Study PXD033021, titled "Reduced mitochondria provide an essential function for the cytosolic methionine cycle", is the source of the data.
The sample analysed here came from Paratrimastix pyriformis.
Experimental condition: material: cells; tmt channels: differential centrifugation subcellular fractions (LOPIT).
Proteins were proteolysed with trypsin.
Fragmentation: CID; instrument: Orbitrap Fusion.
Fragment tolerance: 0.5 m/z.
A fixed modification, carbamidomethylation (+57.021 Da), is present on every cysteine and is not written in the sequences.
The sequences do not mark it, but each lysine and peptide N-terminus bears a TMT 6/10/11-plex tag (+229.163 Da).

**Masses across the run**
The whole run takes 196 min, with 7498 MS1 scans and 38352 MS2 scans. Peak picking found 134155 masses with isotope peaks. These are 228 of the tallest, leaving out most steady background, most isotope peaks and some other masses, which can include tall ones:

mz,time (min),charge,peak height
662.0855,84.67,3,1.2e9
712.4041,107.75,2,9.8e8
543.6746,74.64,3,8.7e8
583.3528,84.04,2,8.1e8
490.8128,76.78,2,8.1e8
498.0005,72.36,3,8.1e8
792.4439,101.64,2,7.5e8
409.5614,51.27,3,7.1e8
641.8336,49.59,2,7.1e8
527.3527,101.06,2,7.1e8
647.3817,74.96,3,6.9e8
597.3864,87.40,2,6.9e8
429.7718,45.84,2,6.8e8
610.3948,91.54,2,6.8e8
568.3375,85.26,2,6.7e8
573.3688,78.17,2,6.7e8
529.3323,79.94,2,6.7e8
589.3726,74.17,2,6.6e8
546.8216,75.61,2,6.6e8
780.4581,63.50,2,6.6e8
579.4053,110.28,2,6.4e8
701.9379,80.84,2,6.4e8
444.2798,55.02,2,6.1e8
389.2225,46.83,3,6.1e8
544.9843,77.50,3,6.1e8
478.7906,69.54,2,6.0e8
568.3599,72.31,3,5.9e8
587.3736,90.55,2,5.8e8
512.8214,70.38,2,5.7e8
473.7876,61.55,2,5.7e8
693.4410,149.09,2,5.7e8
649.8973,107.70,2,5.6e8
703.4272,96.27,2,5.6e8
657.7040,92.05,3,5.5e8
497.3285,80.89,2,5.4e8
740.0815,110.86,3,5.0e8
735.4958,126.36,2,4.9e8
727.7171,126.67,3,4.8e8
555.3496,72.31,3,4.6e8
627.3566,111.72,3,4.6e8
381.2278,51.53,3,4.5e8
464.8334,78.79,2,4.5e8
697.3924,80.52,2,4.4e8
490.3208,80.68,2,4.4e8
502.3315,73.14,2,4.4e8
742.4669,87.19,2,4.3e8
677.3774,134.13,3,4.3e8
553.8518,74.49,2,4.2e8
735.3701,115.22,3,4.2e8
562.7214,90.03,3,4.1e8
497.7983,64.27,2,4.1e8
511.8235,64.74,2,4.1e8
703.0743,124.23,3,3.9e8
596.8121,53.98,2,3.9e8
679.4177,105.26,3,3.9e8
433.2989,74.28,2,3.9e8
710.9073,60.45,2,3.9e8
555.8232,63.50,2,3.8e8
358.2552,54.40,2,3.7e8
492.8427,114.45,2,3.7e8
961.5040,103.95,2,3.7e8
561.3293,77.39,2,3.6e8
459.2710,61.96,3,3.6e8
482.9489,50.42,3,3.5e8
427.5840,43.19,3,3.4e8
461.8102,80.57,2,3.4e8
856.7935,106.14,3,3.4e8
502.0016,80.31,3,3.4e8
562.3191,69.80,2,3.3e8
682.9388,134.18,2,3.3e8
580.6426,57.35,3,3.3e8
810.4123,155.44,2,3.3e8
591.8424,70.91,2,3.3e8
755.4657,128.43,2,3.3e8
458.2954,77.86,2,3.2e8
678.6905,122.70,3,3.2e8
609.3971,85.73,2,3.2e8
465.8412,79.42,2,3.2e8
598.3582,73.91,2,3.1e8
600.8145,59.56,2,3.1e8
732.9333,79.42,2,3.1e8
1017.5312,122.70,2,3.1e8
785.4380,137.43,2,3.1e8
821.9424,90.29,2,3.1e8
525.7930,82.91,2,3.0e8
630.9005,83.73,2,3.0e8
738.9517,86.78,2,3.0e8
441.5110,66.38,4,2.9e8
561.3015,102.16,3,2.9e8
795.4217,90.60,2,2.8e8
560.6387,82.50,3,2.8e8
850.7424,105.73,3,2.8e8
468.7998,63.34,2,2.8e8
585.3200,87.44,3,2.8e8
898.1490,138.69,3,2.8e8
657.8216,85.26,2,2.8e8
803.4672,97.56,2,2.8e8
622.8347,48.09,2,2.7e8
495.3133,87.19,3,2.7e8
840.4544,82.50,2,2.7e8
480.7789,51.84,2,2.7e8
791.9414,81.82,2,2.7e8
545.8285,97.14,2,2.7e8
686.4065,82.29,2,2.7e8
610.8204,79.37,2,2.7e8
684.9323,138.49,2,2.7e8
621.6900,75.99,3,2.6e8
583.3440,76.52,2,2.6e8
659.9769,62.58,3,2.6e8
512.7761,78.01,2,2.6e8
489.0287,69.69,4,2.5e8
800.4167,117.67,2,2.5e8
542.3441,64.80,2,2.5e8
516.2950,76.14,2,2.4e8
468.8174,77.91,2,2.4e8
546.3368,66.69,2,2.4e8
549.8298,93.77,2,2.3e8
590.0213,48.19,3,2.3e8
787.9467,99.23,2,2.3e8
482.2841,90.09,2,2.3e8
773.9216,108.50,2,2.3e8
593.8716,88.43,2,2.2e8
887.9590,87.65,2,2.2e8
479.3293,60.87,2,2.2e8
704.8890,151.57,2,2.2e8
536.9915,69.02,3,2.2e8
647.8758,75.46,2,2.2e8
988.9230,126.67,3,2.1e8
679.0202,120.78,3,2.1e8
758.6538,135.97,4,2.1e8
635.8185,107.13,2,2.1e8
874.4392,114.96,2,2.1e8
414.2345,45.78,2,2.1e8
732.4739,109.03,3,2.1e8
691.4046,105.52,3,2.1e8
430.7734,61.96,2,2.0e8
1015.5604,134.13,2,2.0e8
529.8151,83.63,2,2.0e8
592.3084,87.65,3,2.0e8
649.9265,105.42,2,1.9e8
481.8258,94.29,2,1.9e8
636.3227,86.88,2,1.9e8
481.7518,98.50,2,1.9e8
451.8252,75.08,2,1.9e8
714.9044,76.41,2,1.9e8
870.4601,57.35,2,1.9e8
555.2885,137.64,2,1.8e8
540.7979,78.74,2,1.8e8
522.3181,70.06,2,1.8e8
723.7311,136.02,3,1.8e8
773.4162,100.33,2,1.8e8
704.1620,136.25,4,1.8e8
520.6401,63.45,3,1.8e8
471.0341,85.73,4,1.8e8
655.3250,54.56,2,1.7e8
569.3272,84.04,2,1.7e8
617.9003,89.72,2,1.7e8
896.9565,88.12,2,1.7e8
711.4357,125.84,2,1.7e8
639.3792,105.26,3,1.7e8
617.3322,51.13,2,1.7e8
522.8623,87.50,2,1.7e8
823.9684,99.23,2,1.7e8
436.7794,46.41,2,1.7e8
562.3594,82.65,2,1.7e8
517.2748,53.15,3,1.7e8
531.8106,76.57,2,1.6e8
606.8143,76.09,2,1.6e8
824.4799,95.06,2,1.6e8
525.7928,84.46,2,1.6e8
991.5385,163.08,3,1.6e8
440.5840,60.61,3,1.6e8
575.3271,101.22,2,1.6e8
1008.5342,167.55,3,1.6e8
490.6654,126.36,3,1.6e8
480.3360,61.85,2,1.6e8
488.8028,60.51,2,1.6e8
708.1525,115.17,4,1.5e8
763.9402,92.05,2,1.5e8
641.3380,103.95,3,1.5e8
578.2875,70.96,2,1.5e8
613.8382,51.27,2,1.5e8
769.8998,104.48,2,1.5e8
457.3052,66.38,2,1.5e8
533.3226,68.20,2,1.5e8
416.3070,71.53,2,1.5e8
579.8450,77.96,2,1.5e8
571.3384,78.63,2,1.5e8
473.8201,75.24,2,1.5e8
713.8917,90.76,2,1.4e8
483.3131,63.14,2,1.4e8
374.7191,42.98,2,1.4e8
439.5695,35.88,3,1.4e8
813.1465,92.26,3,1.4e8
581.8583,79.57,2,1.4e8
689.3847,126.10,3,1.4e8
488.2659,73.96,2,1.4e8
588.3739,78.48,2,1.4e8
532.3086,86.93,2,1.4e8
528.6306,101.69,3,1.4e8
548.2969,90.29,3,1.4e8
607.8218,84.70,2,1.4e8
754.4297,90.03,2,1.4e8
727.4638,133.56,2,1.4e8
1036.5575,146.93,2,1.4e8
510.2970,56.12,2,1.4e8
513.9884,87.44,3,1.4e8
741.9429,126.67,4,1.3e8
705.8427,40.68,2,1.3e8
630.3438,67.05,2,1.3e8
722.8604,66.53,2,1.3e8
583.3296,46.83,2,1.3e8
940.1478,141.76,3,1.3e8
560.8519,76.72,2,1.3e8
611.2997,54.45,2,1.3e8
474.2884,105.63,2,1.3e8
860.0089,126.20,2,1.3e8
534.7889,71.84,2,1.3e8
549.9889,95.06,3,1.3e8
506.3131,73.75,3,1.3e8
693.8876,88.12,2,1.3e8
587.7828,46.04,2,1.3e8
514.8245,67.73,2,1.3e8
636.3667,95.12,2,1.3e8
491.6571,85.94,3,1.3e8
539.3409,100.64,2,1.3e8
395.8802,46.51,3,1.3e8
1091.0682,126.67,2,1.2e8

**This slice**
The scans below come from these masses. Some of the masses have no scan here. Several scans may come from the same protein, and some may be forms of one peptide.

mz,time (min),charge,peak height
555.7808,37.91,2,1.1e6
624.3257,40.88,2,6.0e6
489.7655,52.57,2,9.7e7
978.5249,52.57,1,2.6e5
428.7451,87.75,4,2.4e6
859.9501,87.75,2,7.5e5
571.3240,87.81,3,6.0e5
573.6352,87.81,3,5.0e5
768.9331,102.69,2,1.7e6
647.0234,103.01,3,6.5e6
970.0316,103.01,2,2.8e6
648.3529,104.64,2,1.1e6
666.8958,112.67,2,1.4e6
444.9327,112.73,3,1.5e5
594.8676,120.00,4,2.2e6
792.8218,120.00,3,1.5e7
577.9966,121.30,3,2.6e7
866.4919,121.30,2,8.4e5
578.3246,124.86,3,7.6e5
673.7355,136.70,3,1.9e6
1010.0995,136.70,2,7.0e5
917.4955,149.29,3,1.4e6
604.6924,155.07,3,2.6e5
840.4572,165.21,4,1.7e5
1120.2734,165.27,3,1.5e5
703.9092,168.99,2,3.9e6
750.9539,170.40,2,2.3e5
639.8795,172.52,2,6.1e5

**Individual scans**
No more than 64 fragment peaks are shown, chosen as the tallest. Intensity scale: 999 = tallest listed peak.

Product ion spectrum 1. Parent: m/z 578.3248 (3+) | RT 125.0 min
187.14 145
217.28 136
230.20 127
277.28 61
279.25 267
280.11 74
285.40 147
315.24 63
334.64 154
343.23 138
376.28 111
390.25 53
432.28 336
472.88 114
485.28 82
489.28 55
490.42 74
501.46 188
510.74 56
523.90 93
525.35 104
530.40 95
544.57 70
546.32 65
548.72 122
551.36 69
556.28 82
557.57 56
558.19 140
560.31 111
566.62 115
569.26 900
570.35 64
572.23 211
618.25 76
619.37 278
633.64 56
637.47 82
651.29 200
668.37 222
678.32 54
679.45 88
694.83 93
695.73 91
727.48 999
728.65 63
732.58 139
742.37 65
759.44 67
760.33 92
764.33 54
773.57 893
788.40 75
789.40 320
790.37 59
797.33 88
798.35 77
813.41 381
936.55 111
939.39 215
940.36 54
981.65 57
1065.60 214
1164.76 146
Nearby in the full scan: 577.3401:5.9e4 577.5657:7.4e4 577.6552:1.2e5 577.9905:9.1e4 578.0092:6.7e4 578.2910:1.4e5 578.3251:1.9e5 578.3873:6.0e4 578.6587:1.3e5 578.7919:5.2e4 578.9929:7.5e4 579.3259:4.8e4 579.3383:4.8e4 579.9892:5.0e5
Sequence: LFQ[Deamidated]IGFEVHSLGR
Certainty: very strong, 98%
Matched peaks:
y4+	432.28
y5+	569.26
y5++	285.40
y6+	668.37
y7+	797.33
y8++	472.88
y9++	501.46
y10++	558.19
b1+	343.23
b2+	490.42
b3+	619.37
b4+	732.58
b5+	789.40
b6+	936.55
b7+	1065.60
b8+	1164.76
b10++	694.83
y5-H2O+	551.36
y7-H2O++	390.25
b11-H2O++	742.37
a1+	315.24
y6++ or y9+++	334.64
b9++ or y6-NH3+	651.29
y5+ isotope	570.35
b5+ isotope	790.37

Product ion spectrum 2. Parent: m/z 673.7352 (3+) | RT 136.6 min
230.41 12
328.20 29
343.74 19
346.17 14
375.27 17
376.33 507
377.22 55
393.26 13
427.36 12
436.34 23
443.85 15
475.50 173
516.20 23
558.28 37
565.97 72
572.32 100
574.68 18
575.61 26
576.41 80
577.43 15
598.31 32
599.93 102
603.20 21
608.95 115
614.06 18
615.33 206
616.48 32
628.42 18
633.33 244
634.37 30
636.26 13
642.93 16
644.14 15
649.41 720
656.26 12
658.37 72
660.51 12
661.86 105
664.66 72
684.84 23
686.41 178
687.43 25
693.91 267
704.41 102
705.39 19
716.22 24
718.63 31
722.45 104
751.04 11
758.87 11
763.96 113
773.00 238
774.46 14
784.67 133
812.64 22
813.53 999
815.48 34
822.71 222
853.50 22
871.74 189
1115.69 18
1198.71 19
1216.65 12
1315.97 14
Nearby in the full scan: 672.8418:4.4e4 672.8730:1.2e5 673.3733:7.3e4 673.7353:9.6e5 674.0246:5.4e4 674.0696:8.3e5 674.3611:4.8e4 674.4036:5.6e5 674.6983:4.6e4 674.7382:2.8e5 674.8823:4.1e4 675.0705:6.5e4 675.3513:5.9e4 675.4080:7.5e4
Sequence: DGGIVLSPFTVAGTVK
Certainty: very strong, 99%
Matched peaks:
y1+	376.33
y2+	475.50
y3+	576.41
y4+	633.33
y5+	704.41
b4+	572.32
b6+	784.67
b7+	871.74
b7++	436.34
b9+	1115.69
b10++	608.95
b11++	658.37
b12++	693.91
b13++	722.45
b14++	773.00
b15++	822.71
y4-H2O+	615.33
y5-H2O+	686.41
y9-H2O++	565.97
b7-H2O+	853.50
b10-H2O++	599.93
b11-H2O++	649.41
b12-H2O++	684.84
b14-H2O++	763.96
b15-H2O++	813.53
y1+ isotope	377.22
y3+ isotope	577.43
y4+ isotope	634.37
y5+ isotope	705.39

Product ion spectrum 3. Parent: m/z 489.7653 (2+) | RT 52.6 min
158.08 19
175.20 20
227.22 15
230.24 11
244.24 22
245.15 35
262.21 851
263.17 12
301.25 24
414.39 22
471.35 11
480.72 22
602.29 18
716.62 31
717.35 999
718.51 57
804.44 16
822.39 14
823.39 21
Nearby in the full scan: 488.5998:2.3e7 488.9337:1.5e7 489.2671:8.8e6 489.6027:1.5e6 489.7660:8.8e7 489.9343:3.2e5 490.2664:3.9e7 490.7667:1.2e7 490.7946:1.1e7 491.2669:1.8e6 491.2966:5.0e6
Sequence: AIGMDSR
Certainty: very strong, 99%
Matched peaks:
y1+	175.20
y2+	262.21
b1+	301.25
b2+	414.39
b3+	471.35
b4+	602.29
b5+	717.35
b6+	804.44
y2-H2O+	244.24
y2-NH3+	245.15
prec-H2O++	480.72
b5+ isotope	718.51

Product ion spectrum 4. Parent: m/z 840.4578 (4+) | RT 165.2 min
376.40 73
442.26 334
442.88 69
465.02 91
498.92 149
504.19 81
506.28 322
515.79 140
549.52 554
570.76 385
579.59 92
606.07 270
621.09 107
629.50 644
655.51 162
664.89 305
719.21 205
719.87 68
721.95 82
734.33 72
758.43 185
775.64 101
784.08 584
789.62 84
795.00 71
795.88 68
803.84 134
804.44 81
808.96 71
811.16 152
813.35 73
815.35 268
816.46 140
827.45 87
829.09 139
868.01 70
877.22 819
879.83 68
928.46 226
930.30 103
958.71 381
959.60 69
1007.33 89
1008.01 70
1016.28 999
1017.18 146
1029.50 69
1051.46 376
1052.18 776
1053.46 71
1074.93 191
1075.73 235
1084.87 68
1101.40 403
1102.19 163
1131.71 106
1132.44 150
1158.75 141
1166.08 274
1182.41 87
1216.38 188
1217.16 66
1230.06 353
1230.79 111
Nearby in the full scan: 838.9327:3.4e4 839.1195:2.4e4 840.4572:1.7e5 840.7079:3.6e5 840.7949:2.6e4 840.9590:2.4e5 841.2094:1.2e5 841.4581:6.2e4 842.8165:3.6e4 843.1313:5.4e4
Sequence: LSQSLGLTEVADYWEQVITINQHQK
Certainty: very strong, 99%
Matched peaks:
y1+	376.40
y2+	504.19
y5++	442.26
y6++	498.92
y7++	549.52
y8++	606.07
y9++	655.51
y11++	784.08
y12++	877.22
y13++	958.71
y14++	1016.28
y15++	1051.46
y16++	1101.40
y16+++	734.33
y17++	1166.08
y18++	1216.38
y18+++	811.16
b5+	758.43
b6+	815.35
b7+	928.46
b8+	1029.50
b9+	1158.75
b10++	629.50
b13++	803.84
b17++	1074.93
b18++	1131.71
b19++	1182.41
b13-H2O++	795.00
b6+ isotope	816.46

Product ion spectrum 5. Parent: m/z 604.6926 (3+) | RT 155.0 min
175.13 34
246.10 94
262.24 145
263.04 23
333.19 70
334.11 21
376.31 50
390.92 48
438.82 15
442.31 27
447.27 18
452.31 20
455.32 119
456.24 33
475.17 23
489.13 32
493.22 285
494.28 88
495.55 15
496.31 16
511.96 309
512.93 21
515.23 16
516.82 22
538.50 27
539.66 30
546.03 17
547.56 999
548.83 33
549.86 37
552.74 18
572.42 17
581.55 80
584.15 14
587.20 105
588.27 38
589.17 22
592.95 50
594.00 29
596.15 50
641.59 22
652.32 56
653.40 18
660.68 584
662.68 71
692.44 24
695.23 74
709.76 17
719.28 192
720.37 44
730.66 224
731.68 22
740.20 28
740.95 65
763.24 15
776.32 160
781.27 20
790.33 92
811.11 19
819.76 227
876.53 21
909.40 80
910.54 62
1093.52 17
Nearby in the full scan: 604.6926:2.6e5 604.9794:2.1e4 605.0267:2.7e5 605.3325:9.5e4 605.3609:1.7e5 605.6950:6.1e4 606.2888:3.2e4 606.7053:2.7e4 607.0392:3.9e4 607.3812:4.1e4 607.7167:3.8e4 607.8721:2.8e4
Sequence: LVPLGAELALLCASR
Certainty: very strong, 99%
Matched peaks:
y1+	175.13
y2+	262.24
y3+	333.19
y4+	493.22
y6+	719.28
y7+	790.33
y9++	516.82
b2+	442.31
b4+	652.32
b7+	909.40
b7++	455.32
b8++	511.96
b9++	547.56
b11++	660.68
b13++	776.32
b14++	819.76
y4-H2O+	475.17
y4+ isotope	494.28
b4+ isotope	653.40
y6+ isotope	720.37

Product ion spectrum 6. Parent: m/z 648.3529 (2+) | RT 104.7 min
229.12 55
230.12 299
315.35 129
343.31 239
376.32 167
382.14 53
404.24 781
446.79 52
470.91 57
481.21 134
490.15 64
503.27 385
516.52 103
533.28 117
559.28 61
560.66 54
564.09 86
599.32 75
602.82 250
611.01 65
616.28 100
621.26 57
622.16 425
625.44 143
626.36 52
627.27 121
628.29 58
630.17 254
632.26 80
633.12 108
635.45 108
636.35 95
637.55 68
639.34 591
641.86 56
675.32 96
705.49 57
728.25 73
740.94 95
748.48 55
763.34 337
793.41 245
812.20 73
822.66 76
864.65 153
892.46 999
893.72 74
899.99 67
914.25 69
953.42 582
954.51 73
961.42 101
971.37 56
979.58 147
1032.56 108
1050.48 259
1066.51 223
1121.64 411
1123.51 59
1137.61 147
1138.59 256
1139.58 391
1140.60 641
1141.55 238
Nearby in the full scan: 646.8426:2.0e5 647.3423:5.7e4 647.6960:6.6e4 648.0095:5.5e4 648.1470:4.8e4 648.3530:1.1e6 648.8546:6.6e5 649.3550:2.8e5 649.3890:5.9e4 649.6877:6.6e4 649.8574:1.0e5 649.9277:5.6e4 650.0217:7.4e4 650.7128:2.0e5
Sequence: LCFLESAAR
Certainty: very strong, 99%
Matched peaks:
y4+	404.24
y5+	533.28
y7+	793.41
y8+	953.42
b1+	343.31
b2+	503.27
b4+	763.34
b5+	892.46
b6+	979.58
b7+	1050.48
b8+	1121.64
y2-NH3+	229.12
b3-H2O+	632.26
b6-H2O+	961.42
b7-H2O+	1032.56
prec-H2O++	639.34
y8+ isotope	954.51

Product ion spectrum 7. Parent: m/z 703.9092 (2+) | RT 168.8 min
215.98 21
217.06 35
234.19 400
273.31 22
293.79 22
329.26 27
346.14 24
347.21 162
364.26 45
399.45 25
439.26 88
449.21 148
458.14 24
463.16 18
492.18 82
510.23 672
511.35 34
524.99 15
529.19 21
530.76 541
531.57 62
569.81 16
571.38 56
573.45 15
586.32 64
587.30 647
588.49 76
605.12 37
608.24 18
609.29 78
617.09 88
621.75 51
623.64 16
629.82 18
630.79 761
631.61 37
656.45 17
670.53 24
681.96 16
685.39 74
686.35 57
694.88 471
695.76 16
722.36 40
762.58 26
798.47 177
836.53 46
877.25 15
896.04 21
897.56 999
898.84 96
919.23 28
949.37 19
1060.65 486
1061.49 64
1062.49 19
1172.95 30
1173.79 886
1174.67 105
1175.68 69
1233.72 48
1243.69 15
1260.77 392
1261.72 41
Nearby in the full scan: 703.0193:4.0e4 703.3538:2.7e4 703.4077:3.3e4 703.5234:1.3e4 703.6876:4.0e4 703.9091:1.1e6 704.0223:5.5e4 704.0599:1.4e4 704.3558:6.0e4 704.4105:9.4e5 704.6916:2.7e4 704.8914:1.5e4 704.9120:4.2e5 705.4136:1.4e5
Sequence: DILNLVYLSQ
Certainty: very strong, 99%
Matched peaks:
y2+	234.19
y3+	347.21
y4+	510.23
y5+	609.29
y6+	722.36
y7+	836.53
b3+	571.38
b4+	685.39
b5+	798.47
b6+	897.56
b7+	1060.65
b8+	1173.79
b9+	1260.77
y2-NH3+	217.06
y3-H2O+	329.26
y4-H2O+	492.18
b9-NH3+	1243.69
prec-H2O++	694.88
y4+ isotope	511.35
b7+ isotope	1061.49
b8+ isotope	1174.67
b9+ isotope	1261.72

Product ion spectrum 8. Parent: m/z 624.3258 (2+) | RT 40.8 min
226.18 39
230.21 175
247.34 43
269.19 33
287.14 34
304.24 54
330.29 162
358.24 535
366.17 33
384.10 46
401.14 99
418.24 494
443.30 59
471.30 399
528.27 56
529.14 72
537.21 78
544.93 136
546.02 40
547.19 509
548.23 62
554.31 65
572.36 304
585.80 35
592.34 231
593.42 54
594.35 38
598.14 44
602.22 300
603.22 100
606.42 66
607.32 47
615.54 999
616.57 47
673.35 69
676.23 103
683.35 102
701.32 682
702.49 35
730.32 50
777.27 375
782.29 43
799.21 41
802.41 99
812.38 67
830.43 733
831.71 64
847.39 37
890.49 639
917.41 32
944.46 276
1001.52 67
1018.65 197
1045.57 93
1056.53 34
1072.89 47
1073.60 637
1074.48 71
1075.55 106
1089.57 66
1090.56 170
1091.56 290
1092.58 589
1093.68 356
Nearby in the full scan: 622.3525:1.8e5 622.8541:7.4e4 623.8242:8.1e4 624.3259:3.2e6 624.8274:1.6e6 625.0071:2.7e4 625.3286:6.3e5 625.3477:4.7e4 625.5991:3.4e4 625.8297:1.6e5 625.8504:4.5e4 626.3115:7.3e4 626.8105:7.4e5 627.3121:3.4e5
Sequence: QLTEENER
Certainty: very strong, 99%
Matched peaks:
y2+	304.24
y3+	418.24
y4+	547.19
y5+	676.23
y6+	777.27
y7+	890.49
b1+	358.24
b2+	471.30
b3+	572.36
b4+	701.32
b5+	830.43
b6+	944.46
b7+	1073.60
y2-NH3+	287.14
y3-NH3+	401.14
y4-H2O+	529.14
b3-H2O+	554.31
b4-H2O+	683.35
b5-H2O+	812.38
b7-NH3+	1056.53
a1+	330.29
a2+	443.30
a4+	673.35
a5+	802.41
a7+	1045.57
prec-H2O++	615.54
y4+ isotope	548.23
b4+ isotope	702.49
b7+ isotope	1074.48

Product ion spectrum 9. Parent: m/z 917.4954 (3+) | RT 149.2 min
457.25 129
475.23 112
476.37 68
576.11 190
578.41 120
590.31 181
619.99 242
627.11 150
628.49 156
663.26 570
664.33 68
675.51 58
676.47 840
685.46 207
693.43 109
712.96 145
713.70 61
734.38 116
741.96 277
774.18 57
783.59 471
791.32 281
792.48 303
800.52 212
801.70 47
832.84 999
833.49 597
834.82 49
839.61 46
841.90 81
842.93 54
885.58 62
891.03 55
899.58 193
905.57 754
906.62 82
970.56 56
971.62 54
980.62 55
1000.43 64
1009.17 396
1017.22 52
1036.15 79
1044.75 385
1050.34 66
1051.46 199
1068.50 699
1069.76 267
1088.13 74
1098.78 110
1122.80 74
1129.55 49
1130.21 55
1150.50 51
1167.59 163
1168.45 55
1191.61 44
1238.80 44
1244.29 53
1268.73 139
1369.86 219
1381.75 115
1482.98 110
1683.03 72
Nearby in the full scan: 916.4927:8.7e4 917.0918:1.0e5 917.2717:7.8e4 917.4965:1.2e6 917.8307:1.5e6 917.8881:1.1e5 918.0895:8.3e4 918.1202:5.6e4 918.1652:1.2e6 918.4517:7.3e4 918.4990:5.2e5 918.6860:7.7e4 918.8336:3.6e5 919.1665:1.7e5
Sequence: FVNPLLGQGTILTVYNGASTNDAR
Certainty: very strong, 99%
Matched peaks:
y4+	475.23
y5+	576.11
y6+	663.26
y7+	734.38
y8+	791.32
y9+	905.57
y10+	1068.50
y11+	1167.59
y12+	1268.73
y13+	1381.75
y17++	891.03
b3+	590.31
b5+	800.52
b7+	970.56
b8+	1098.78
b9++	578.41
b11+	1369.86
b11++	685.46
b12+	1482.98
b12++	741.96
b13++	792.48
b14+	1683.03
b14++	841.90
b16++	980.62
b17++	1009.17
b18++	1044.75
b19++	1088.13
y10-H2O+	1050.34
y10-NH3+	1051.46
y11-NH3+	1150.50
b10-H2O+	1238.80
b14-H2O++	832.84
b22-H2O++	1244.29
a6+	885.58
y4-H2O+ or b6++	457.25
b13-H2O++ or b5-NH3+	783.59
y6+ isotope	664.33
b5+ isotope	801.70
y9+ isotope	906.62
y11+ isotope	1168.45

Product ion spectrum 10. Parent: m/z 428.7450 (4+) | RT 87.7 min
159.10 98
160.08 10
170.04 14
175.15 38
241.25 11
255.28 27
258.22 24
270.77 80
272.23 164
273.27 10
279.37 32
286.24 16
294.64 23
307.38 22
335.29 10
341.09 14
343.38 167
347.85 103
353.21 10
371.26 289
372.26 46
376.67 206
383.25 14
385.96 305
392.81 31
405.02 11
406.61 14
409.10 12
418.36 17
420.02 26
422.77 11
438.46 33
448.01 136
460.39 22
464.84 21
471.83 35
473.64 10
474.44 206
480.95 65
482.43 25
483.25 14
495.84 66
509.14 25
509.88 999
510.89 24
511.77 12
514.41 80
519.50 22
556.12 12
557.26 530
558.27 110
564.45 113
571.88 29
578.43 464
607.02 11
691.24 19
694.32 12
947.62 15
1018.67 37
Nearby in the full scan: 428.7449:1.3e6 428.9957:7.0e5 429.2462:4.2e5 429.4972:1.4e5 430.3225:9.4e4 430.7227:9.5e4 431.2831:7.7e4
Sequence: RLADVYAHWVPR
Certainty: very strong, 99%
Matched peaks:
y1+	175.15
y2+	272.23
y3+	371.26
y4+	557.26
y4++	279.37
y5++	347.85
y7++	464.84
y8++	514.41
y9++	571.88
b5++	392.81
b6++	474.44
b7+	1018.67
b7++	509.88
b8++	578.43
b8+++	385.96
b9+++	448.01
y2-NH3+	255.28
b2-NH3+	482.43
b4++ or y8+++	343.38
immonium W	159.10
y3+ isotope	372.26
y4+ isotope	558.27

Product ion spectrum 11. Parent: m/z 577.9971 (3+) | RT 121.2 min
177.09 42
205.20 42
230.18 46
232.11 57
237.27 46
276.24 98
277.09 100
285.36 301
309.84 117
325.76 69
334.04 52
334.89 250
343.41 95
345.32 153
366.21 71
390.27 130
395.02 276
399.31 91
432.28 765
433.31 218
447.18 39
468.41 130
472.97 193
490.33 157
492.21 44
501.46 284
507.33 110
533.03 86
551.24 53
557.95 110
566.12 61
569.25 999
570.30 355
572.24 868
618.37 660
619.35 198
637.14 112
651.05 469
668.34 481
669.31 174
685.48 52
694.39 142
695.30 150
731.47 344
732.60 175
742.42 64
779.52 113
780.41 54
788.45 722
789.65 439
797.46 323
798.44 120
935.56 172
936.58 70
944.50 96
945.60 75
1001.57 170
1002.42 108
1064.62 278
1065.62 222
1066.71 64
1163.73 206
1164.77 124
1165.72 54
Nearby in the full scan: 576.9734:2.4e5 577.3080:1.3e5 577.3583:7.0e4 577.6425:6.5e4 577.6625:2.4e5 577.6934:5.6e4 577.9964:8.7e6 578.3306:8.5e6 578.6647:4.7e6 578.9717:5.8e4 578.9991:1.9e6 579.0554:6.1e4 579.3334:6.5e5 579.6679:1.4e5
Compared with scan 1, the neutral mass is about 0.98 Da lighter. The peaks in common include that scan's y4+, y5+, y5++, y6+, y7+, y8++, y9++ and y10++.
Sequence: LFQIGFEVHSLGR
Certainty: very strong, 99%
Matched peaks:
y2+	232.11
y3+	345.32
y4+	432.28
y5+	569.25
y5++	285.36
y6+	668.34
y6++	334.89
y7+	797.46
y7++	399.31
y8+	944.50
y8++	472.97
y9+	1001.57
y9++	501.46
y10++	557.95
y12++	695.30
b2+	490.33
b3+	618.37
b4+	731.47
b5+	788.45
b6+	935.56
b6++	468.41
b7+	1064.62
b7++	533.03
b8+	1163.73
b9++	651.05
b10++	694.39
b12++	779.52
y5-H2O+	551.24
y6-H2O++	325.76
y7-H2O++	390.27
y9-H2O++	492.21
b10-H2O++	685.48
prec-H2O+++	572.24
y4+ isotope	433.31
y5+ isotope	570.30
b3+ isotope	619.35
y6+ isotope	669.31
b4+ isotope	732.60
y7+ isotope	798.44
b6+ isotope	936.58
y9+ isotope	1002.42
b7+ isotope	1065.62
b8+ isotope	1164.77

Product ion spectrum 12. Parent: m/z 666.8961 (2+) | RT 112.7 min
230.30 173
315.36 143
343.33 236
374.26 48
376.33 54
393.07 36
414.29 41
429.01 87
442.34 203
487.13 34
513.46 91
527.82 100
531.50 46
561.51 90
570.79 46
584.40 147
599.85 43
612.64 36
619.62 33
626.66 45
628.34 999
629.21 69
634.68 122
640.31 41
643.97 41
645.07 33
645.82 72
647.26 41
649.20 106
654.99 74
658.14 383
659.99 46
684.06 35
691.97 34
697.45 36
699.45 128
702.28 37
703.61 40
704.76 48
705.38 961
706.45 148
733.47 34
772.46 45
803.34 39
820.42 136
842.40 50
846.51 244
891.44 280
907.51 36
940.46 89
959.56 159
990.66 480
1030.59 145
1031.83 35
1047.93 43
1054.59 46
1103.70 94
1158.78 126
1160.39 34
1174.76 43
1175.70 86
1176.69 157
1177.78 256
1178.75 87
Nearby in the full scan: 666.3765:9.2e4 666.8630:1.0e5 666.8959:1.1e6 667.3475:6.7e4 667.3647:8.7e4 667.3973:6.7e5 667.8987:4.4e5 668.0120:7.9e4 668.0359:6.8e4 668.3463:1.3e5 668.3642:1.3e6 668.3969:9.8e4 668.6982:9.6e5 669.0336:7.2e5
Sequence: LVAN[Deamidated]AFLAQR
Certainty: very strong, 99%
Matched peaks:
y3+	374.26
y6+	705.38
y7+	820.42
y8+	891.44
y9+	990.66
b1+	343.33
b2+	442.34
b3+	513.46
b4+	628.34
b5+	699.45
b6+	846.51
b7+	959.56
b8+	1030.59
b9+	1158.78
y7-NH3+	803.34
a1+	315.36
a2+	414.29
prec-H2O++	658.14
b4+ isotope	629.21
y6+ isotope	706.45

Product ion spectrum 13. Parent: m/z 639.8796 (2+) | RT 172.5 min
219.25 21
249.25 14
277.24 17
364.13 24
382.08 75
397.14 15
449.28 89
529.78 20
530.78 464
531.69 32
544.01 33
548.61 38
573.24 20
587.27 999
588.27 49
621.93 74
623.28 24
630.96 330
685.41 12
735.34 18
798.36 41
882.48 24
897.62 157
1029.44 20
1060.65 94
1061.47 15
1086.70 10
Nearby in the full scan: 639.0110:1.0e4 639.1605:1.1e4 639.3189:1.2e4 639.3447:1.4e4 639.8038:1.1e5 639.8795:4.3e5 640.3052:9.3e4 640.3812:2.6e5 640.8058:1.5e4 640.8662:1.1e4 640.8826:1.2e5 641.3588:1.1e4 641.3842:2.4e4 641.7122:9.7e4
Relative to scan 7, the neutral mass is about 128.06 Da lighter. Recurring here: that scan's b4+, b5+, b6+ and b7+. Moved by the same mass: that scan's y3+ to 219.25 (y2+ here), y4+ to 382.08 (y3+ here).
Sequence: DILNLVYLS
Certainty: very strong, 99%
Matched peaks:
y2+	219.25
y3+	382.08
b4+	685.41
b5+	798.36
b6+	897.62
b7+	1060.65
y3-H2O+	364.13
prec-H2O++	630.96
b7+ isotope	1061.47

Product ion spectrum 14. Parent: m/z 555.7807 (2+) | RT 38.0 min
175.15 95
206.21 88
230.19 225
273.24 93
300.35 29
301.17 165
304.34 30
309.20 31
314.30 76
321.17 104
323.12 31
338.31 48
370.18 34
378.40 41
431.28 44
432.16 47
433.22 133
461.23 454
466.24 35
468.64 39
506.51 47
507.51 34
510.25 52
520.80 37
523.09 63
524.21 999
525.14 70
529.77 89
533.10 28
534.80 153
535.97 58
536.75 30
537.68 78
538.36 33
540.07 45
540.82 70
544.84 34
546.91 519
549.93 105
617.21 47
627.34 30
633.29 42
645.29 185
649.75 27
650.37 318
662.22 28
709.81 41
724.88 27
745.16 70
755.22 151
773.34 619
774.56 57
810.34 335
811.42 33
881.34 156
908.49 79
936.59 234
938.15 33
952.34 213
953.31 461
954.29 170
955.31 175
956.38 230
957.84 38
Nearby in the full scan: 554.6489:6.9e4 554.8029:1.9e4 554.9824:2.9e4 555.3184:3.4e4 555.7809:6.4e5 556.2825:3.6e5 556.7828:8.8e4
Sequence: ACPSQYR
Certainty: moderate, 80%
Matched peaks:
y1+	175.15
y2+	338.31
y3+	466.24
y5+	650.37
y6+	810.34
b1+	301.17
b2+	461.23
b4+	645.29
b5+	773.34
y2-NH3+	321.17
y5-NH3+	633.29
b4-H2O+	627.34
a1+	273.24
a2+	433.22
a6+	908.49
prec-H2O++	546.91
y6+ isotope	811.42

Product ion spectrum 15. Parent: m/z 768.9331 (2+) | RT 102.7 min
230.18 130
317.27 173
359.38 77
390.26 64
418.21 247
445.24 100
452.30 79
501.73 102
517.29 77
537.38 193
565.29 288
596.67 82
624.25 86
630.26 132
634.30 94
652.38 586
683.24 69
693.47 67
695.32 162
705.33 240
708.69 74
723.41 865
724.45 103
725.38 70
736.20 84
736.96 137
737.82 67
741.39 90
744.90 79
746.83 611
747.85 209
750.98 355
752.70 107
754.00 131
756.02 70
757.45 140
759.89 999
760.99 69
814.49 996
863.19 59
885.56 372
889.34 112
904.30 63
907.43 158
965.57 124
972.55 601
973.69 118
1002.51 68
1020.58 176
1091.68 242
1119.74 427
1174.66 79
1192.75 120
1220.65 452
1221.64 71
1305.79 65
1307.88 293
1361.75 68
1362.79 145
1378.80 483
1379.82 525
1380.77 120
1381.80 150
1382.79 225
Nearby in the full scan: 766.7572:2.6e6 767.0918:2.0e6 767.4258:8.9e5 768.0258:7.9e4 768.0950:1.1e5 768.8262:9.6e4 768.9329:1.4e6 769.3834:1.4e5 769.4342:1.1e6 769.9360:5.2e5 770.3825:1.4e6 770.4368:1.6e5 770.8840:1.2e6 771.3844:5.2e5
Sequence: STFSAPSLATIGR
Certainty: very strong, 99%
Matched peaks:
y5+	517.29
y7++	359.38
y8+	814.49
y9+	885.56
y10+	972.55
y11+	1119.74
y12+	1220.65
b1+	317.27
b2+	418.21
b3+	565.29
b4+	652.38
b5+	723.41
b7+	907.43
b8+	1020.58
b9+	1091.68
b10+	1192.75
b11+	1305.79
b12+	1362.79
b4-H2O+	634.30
b5-H2O+	705.33
b8-H2O+	1002.51
b10-H2O+	1174.66
a2+	390.26
a3+	537.38
a5+	695.32
prec-H2O++	759.89
b5+ isotope	724.45
y10+ isotope	973.69
y12+ isotope	1221.64

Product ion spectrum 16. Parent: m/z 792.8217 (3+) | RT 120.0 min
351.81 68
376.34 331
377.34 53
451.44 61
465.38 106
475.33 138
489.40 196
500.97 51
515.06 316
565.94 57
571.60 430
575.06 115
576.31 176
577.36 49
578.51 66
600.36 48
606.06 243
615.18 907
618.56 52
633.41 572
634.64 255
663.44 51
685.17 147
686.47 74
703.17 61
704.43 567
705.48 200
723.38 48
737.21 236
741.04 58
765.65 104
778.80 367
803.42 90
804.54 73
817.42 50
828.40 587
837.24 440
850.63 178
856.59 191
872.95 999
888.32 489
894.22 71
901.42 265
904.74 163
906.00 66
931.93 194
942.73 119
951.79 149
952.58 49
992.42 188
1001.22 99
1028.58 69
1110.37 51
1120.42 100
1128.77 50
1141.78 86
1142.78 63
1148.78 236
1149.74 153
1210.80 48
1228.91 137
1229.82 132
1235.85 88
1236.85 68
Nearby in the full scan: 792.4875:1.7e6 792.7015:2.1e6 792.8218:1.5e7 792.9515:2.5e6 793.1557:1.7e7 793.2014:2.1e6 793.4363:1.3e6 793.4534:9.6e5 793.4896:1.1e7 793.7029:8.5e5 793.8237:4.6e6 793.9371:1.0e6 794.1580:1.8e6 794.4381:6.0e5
Compared with scan 2, this peptide measures about 357.26 Da heavier. Shared peaks include that scan's y1+, y2+, y3+, y4+ and y5+. Moved by the same mass, divided by the ion's charge: scan 2's b6+ to 1141.78 (b7+ here), b7+ to 1228.91 (b8+ here), b7++ to 615.18 (b8++ here), b11++ to 837.24 (b12++ here), b12++ to 872.95 (b13++ here).
Sequence: KDGGIVLSPFTVAGTVK
Certainty: very strong, 99%
Matched peaks:
y1+	376.34
y2+	475.33
y3+	576.31
y4+	633.41
y5+	704.43
y6+	803.42
y7+	904.74
y9+	1148.78
y9++	575.06
y10+	1235.85
y10++	618.56
b2++	351.81
b5++	465.38
b6+	1028.58
b6++	515.06
b7+	1141.78
b7++	571.60
b8+	1228.91
b8++	615.18
b9++	663.44
b10++	737.21
b12++	837.24
b13++	872.95
b14++	901.42
b15++	951.79
b16++	1001.22
y5-H2O+	686.47
y9-H2O++	565.94
b8-H2O+	1210.80
b8-H2O++	606.06
b15-H2O++	942.73
y1+ isotope	377.34
y3+ isotope	577.36
y5+ isotope	705.48
b7+ isotope	1142.78
y9+ isotope	1149.74
b8+ isotope	1229.82
y10+ isotope	1236.85

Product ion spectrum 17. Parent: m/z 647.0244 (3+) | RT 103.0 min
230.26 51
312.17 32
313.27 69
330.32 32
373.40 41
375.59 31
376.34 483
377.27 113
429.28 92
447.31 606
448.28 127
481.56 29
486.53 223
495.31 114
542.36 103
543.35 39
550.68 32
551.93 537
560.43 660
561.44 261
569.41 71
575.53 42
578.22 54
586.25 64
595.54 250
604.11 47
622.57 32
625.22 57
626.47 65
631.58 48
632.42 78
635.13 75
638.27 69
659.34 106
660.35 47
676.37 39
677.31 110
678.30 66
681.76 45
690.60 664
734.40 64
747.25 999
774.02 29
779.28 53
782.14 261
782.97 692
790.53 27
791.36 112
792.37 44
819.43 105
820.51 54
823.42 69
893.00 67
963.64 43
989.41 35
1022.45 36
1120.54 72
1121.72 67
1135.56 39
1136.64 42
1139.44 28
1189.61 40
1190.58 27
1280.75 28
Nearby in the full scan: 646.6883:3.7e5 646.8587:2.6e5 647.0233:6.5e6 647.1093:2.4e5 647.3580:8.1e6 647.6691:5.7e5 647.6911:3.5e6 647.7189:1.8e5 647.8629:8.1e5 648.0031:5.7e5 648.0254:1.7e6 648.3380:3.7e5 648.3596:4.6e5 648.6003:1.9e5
Sequence: GAGYVGGPTMCVIAK
Certainty: very strong, 99%
Matched peaks:
y1+	376.34
y2+	447.31
y3+	560.43
y5+	819.43
b4+	578.22
b5+	677.31
b6+	734.40
b9+	989.41
b9++	495.31
b10+	1120.54
b12++	690.60
b13++	747.25
y2-H2O+	429.28
y3-H2O+	542.36
b9-H2O++	486.53
b10-H2O++	551.93
y4+ or b5-H2O+	659.34
b14++ or y13-H2O++	782.14
b7+ or y13++	791.36
y1+ isotope	377.27
y2+ isotope	448.28
y3+ isotope	561.44
y5+ isotope	820.51

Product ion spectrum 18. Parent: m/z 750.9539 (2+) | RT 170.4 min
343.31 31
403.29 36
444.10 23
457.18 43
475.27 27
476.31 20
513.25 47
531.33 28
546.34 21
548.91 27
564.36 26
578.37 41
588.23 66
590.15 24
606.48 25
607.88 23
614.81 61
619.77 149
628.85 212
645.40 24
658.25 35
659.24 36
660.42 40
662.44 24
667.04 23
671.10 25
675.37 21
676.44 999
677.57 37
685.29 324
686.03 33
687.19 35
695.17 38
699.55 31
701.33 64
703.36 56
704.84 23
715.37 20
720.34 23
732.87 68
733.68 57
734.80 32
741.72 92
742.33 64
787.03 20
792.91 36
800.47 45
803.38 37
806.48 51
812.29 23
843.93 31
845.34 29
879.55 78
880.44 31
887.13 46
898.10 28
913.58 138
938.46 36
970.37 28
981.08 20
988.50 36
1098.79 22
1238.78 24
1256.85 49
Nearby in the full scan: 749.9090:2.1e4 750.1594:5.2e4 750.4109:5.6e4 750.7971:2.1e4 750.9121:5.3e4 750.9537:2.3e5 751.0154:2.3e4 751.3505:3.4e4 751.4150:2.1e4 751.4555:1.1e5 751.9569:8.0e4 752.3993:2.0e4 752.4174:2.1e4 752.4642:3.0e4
Sequence: FVNPLLGQGTIL
Certainty: strong, 90%
Matched peaks:
y4+	403.29
y5+	531.33
y6+	588.23
y7+	701.33
b5+	800.47
b6+	913.58
b8+	1098.79
b10+	1256.85
y5-H2O+	513.25
b10-H2O+	1238.78
prec-H2O++	741.72

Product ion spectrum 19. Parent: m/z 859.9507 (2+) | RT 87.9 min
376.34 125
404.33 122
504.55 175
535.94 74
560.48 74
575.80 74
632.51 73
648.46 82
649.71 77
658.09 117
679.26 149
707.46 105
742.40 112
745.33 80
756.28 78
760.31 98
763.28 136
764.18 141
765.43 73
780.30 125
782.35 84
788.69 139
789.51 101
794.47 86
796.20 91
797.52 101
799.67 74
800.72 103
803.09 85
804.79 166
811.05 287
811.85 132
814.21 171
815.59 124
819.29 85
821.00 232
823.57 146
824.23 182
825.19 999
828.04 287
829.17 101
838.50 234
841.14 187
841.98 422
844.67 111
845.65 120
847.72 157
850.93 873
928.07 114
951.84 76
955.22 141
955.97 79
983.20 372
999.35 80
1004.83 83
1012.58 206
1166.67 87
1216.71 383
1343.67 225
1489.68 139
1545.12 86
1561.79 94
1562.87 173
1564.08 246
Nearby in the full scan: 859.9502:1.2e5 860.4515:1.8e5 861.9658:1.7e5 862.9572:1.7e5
Sequence: SSVGFGGSCFQK
Certainty: very strong, 99%
Matched peaks:
y1+	376.34
y6+	955.22
y7+	1012.58
y9+	1216.71
b2+	404.33
b4+	560.48
b5+	707.46
b6+	764.18
b11+	1343.67
a5+	679.26
prec-H2O++	850.93

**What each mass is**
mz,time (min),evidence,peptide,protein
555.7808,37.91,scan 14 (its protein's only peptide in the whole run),ACPSQYR (uncertain),"Uncharacterized protein (A0ABQ8UBU1), if the peptide is right (rests on one peptide)"
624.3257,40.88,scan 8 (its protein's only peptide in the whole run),QLTEENER,Uncharacterized protein (A0ABQ8US47) (rests on one peptide)
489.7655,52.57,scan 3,AIGMDSR,UDP-glucose 6-dehydrogenase (A0ABQ8U9G9)
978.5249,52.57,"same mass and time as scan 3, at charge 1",AIGMDSR,UDP-glucose 6-dehydrogenase (A0ABQ8U9G9)
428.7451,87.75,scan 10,RLADVYAHWVPR,UDP-glucose 6-dehydrogenase (A0ABQ8U9G9)
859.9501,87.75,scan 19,SSVGFGGSCFQK,UDP-glucose 6-dehydrogenase (A0ABQ8U9G9)
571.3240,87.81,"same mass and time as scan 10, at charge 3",RLADVYAHWVPR,UDP-glucose 6-dehydrogenase (A0ABQ8U9G9)
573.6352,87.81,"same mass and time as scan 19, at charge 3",SSVGFGGSCFQK,UDP-glucose 6-dehydrogenase (A0ABQ8U9G9)
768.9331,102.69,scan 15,STFSAPSLATIGR,Uncharacterized protein (A0ABQ8UBZ2)
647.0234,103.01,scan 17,GAGYVGGPTMCVIAK,UDP-glucose 6-dehydrogenase (A0ABQ8U9G9)
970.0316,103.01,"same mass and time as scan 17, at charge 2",GAGYVGGPTMCVIAK,UDP-glucose 6-dehydrogenase (A0ABQ8U9G9)
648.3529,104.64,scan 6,LCFLESAAR,UDP-glucose 6-dehydrogenase (A0ABQ8U9G9)
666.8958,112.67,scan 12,LVAN[Deamidated]AFLAQR,UDP-glucose 6-dehydrogenase (A0ABQ8U9G9)
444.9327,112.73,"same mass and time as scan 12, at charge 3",LVAN[Deamidated]AFLAQR,UDP-glucose 6-dehydrogenase (A0ABQ8U9G9)
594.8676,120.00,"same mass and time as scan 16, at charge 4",KDGGIVLSPFTVAGTVK,Glycoprotein 25l (A0ABQ8UWD0)
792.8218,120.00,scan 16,KDGGIVLSPFTVAGTVK,Glycoprotein 25l (A0ABQ8UWD0)
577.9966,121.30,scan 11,LFQIGFEVHSLGR,UDP-glucose 6-dehydrogenase (A0ABQ8U9G9)
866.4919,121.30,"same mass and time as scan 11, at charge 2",LFQIGFEVHSLGR,UDP-glucose 6-dehydrogenase (A0ABQ8U9G9)
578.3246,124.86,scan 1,LFQ[Deamidated]IGFEVHSLGR,UDP-glucose 6-dehydrogenase (A0ABQ8U9G9)
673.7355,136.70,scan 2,DGGIVLSPFTVAGTVK,Glycoprotein 25l (A0ABQ8UWD0)
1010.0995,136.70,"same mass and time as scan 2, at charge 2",DGGIVLSPFTVAGTVK,Glycoprotein 25l (A0ABQ8UWD0)
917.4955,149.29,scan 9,FVNPLLGQGTILTVYNGASTNDAR,Uncharacterized protein (A0ABQ8UBZ2)
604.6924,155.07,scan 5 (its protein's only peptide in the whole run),LVPLGAELALLCASR,Uncharacterized protein (A0ABQ8UM74) (rests on one peptide)
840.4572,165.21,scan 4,LSQSLGLTEVADYWEQVITINQHQK,UDP-glucose 6-dehydrogenase (A0ABQ8U9G9)
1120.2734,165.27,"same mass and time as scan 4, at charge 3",LSQSLGLTEVADYWEQVITINQHQK,UDP-glucose 6-dehydrogenase (A0ABQ8U9G9)
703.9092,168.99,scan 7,DILNLVYLSQ,UDP-glucose 6-dehydrogenase (A0ABQ8U9G9)
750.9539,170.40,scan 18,FVNPLLGQGTIL,Uncharacterized protein (A0ABQ8UBZ2)
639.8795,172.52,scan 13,DILNLVYLS,UDP-glucose 6-dehydrogenase (A0ABQ8U9G9)

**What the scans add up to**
- Scans 1, 3, 4, 6, 7, 10, 11, 12, 13, 17 and 19: 10 peptides of UDP-glucose 6-dehydrogenase (PAPYR_8989, A0ABQ8U9G9). These scans cover residues 14-28, 110-118, 198-209, 225-234, 258-264, 272-315 and 458-470 of its 480 residues.
- Scans 2 and 16: 2 peptides of Glycoprotein 25l (PAPYR_1553, A0ABQ8UWD0). These scans cover residues 50-66 of its 207 residues.
- Scans 9, 15 and 18: 3 peptides of Uncharacterized protein (PAPYR_7833, A0ABQ8UBZ2). These scans cover residues 71-94 and 360-372 of its 1561 residues.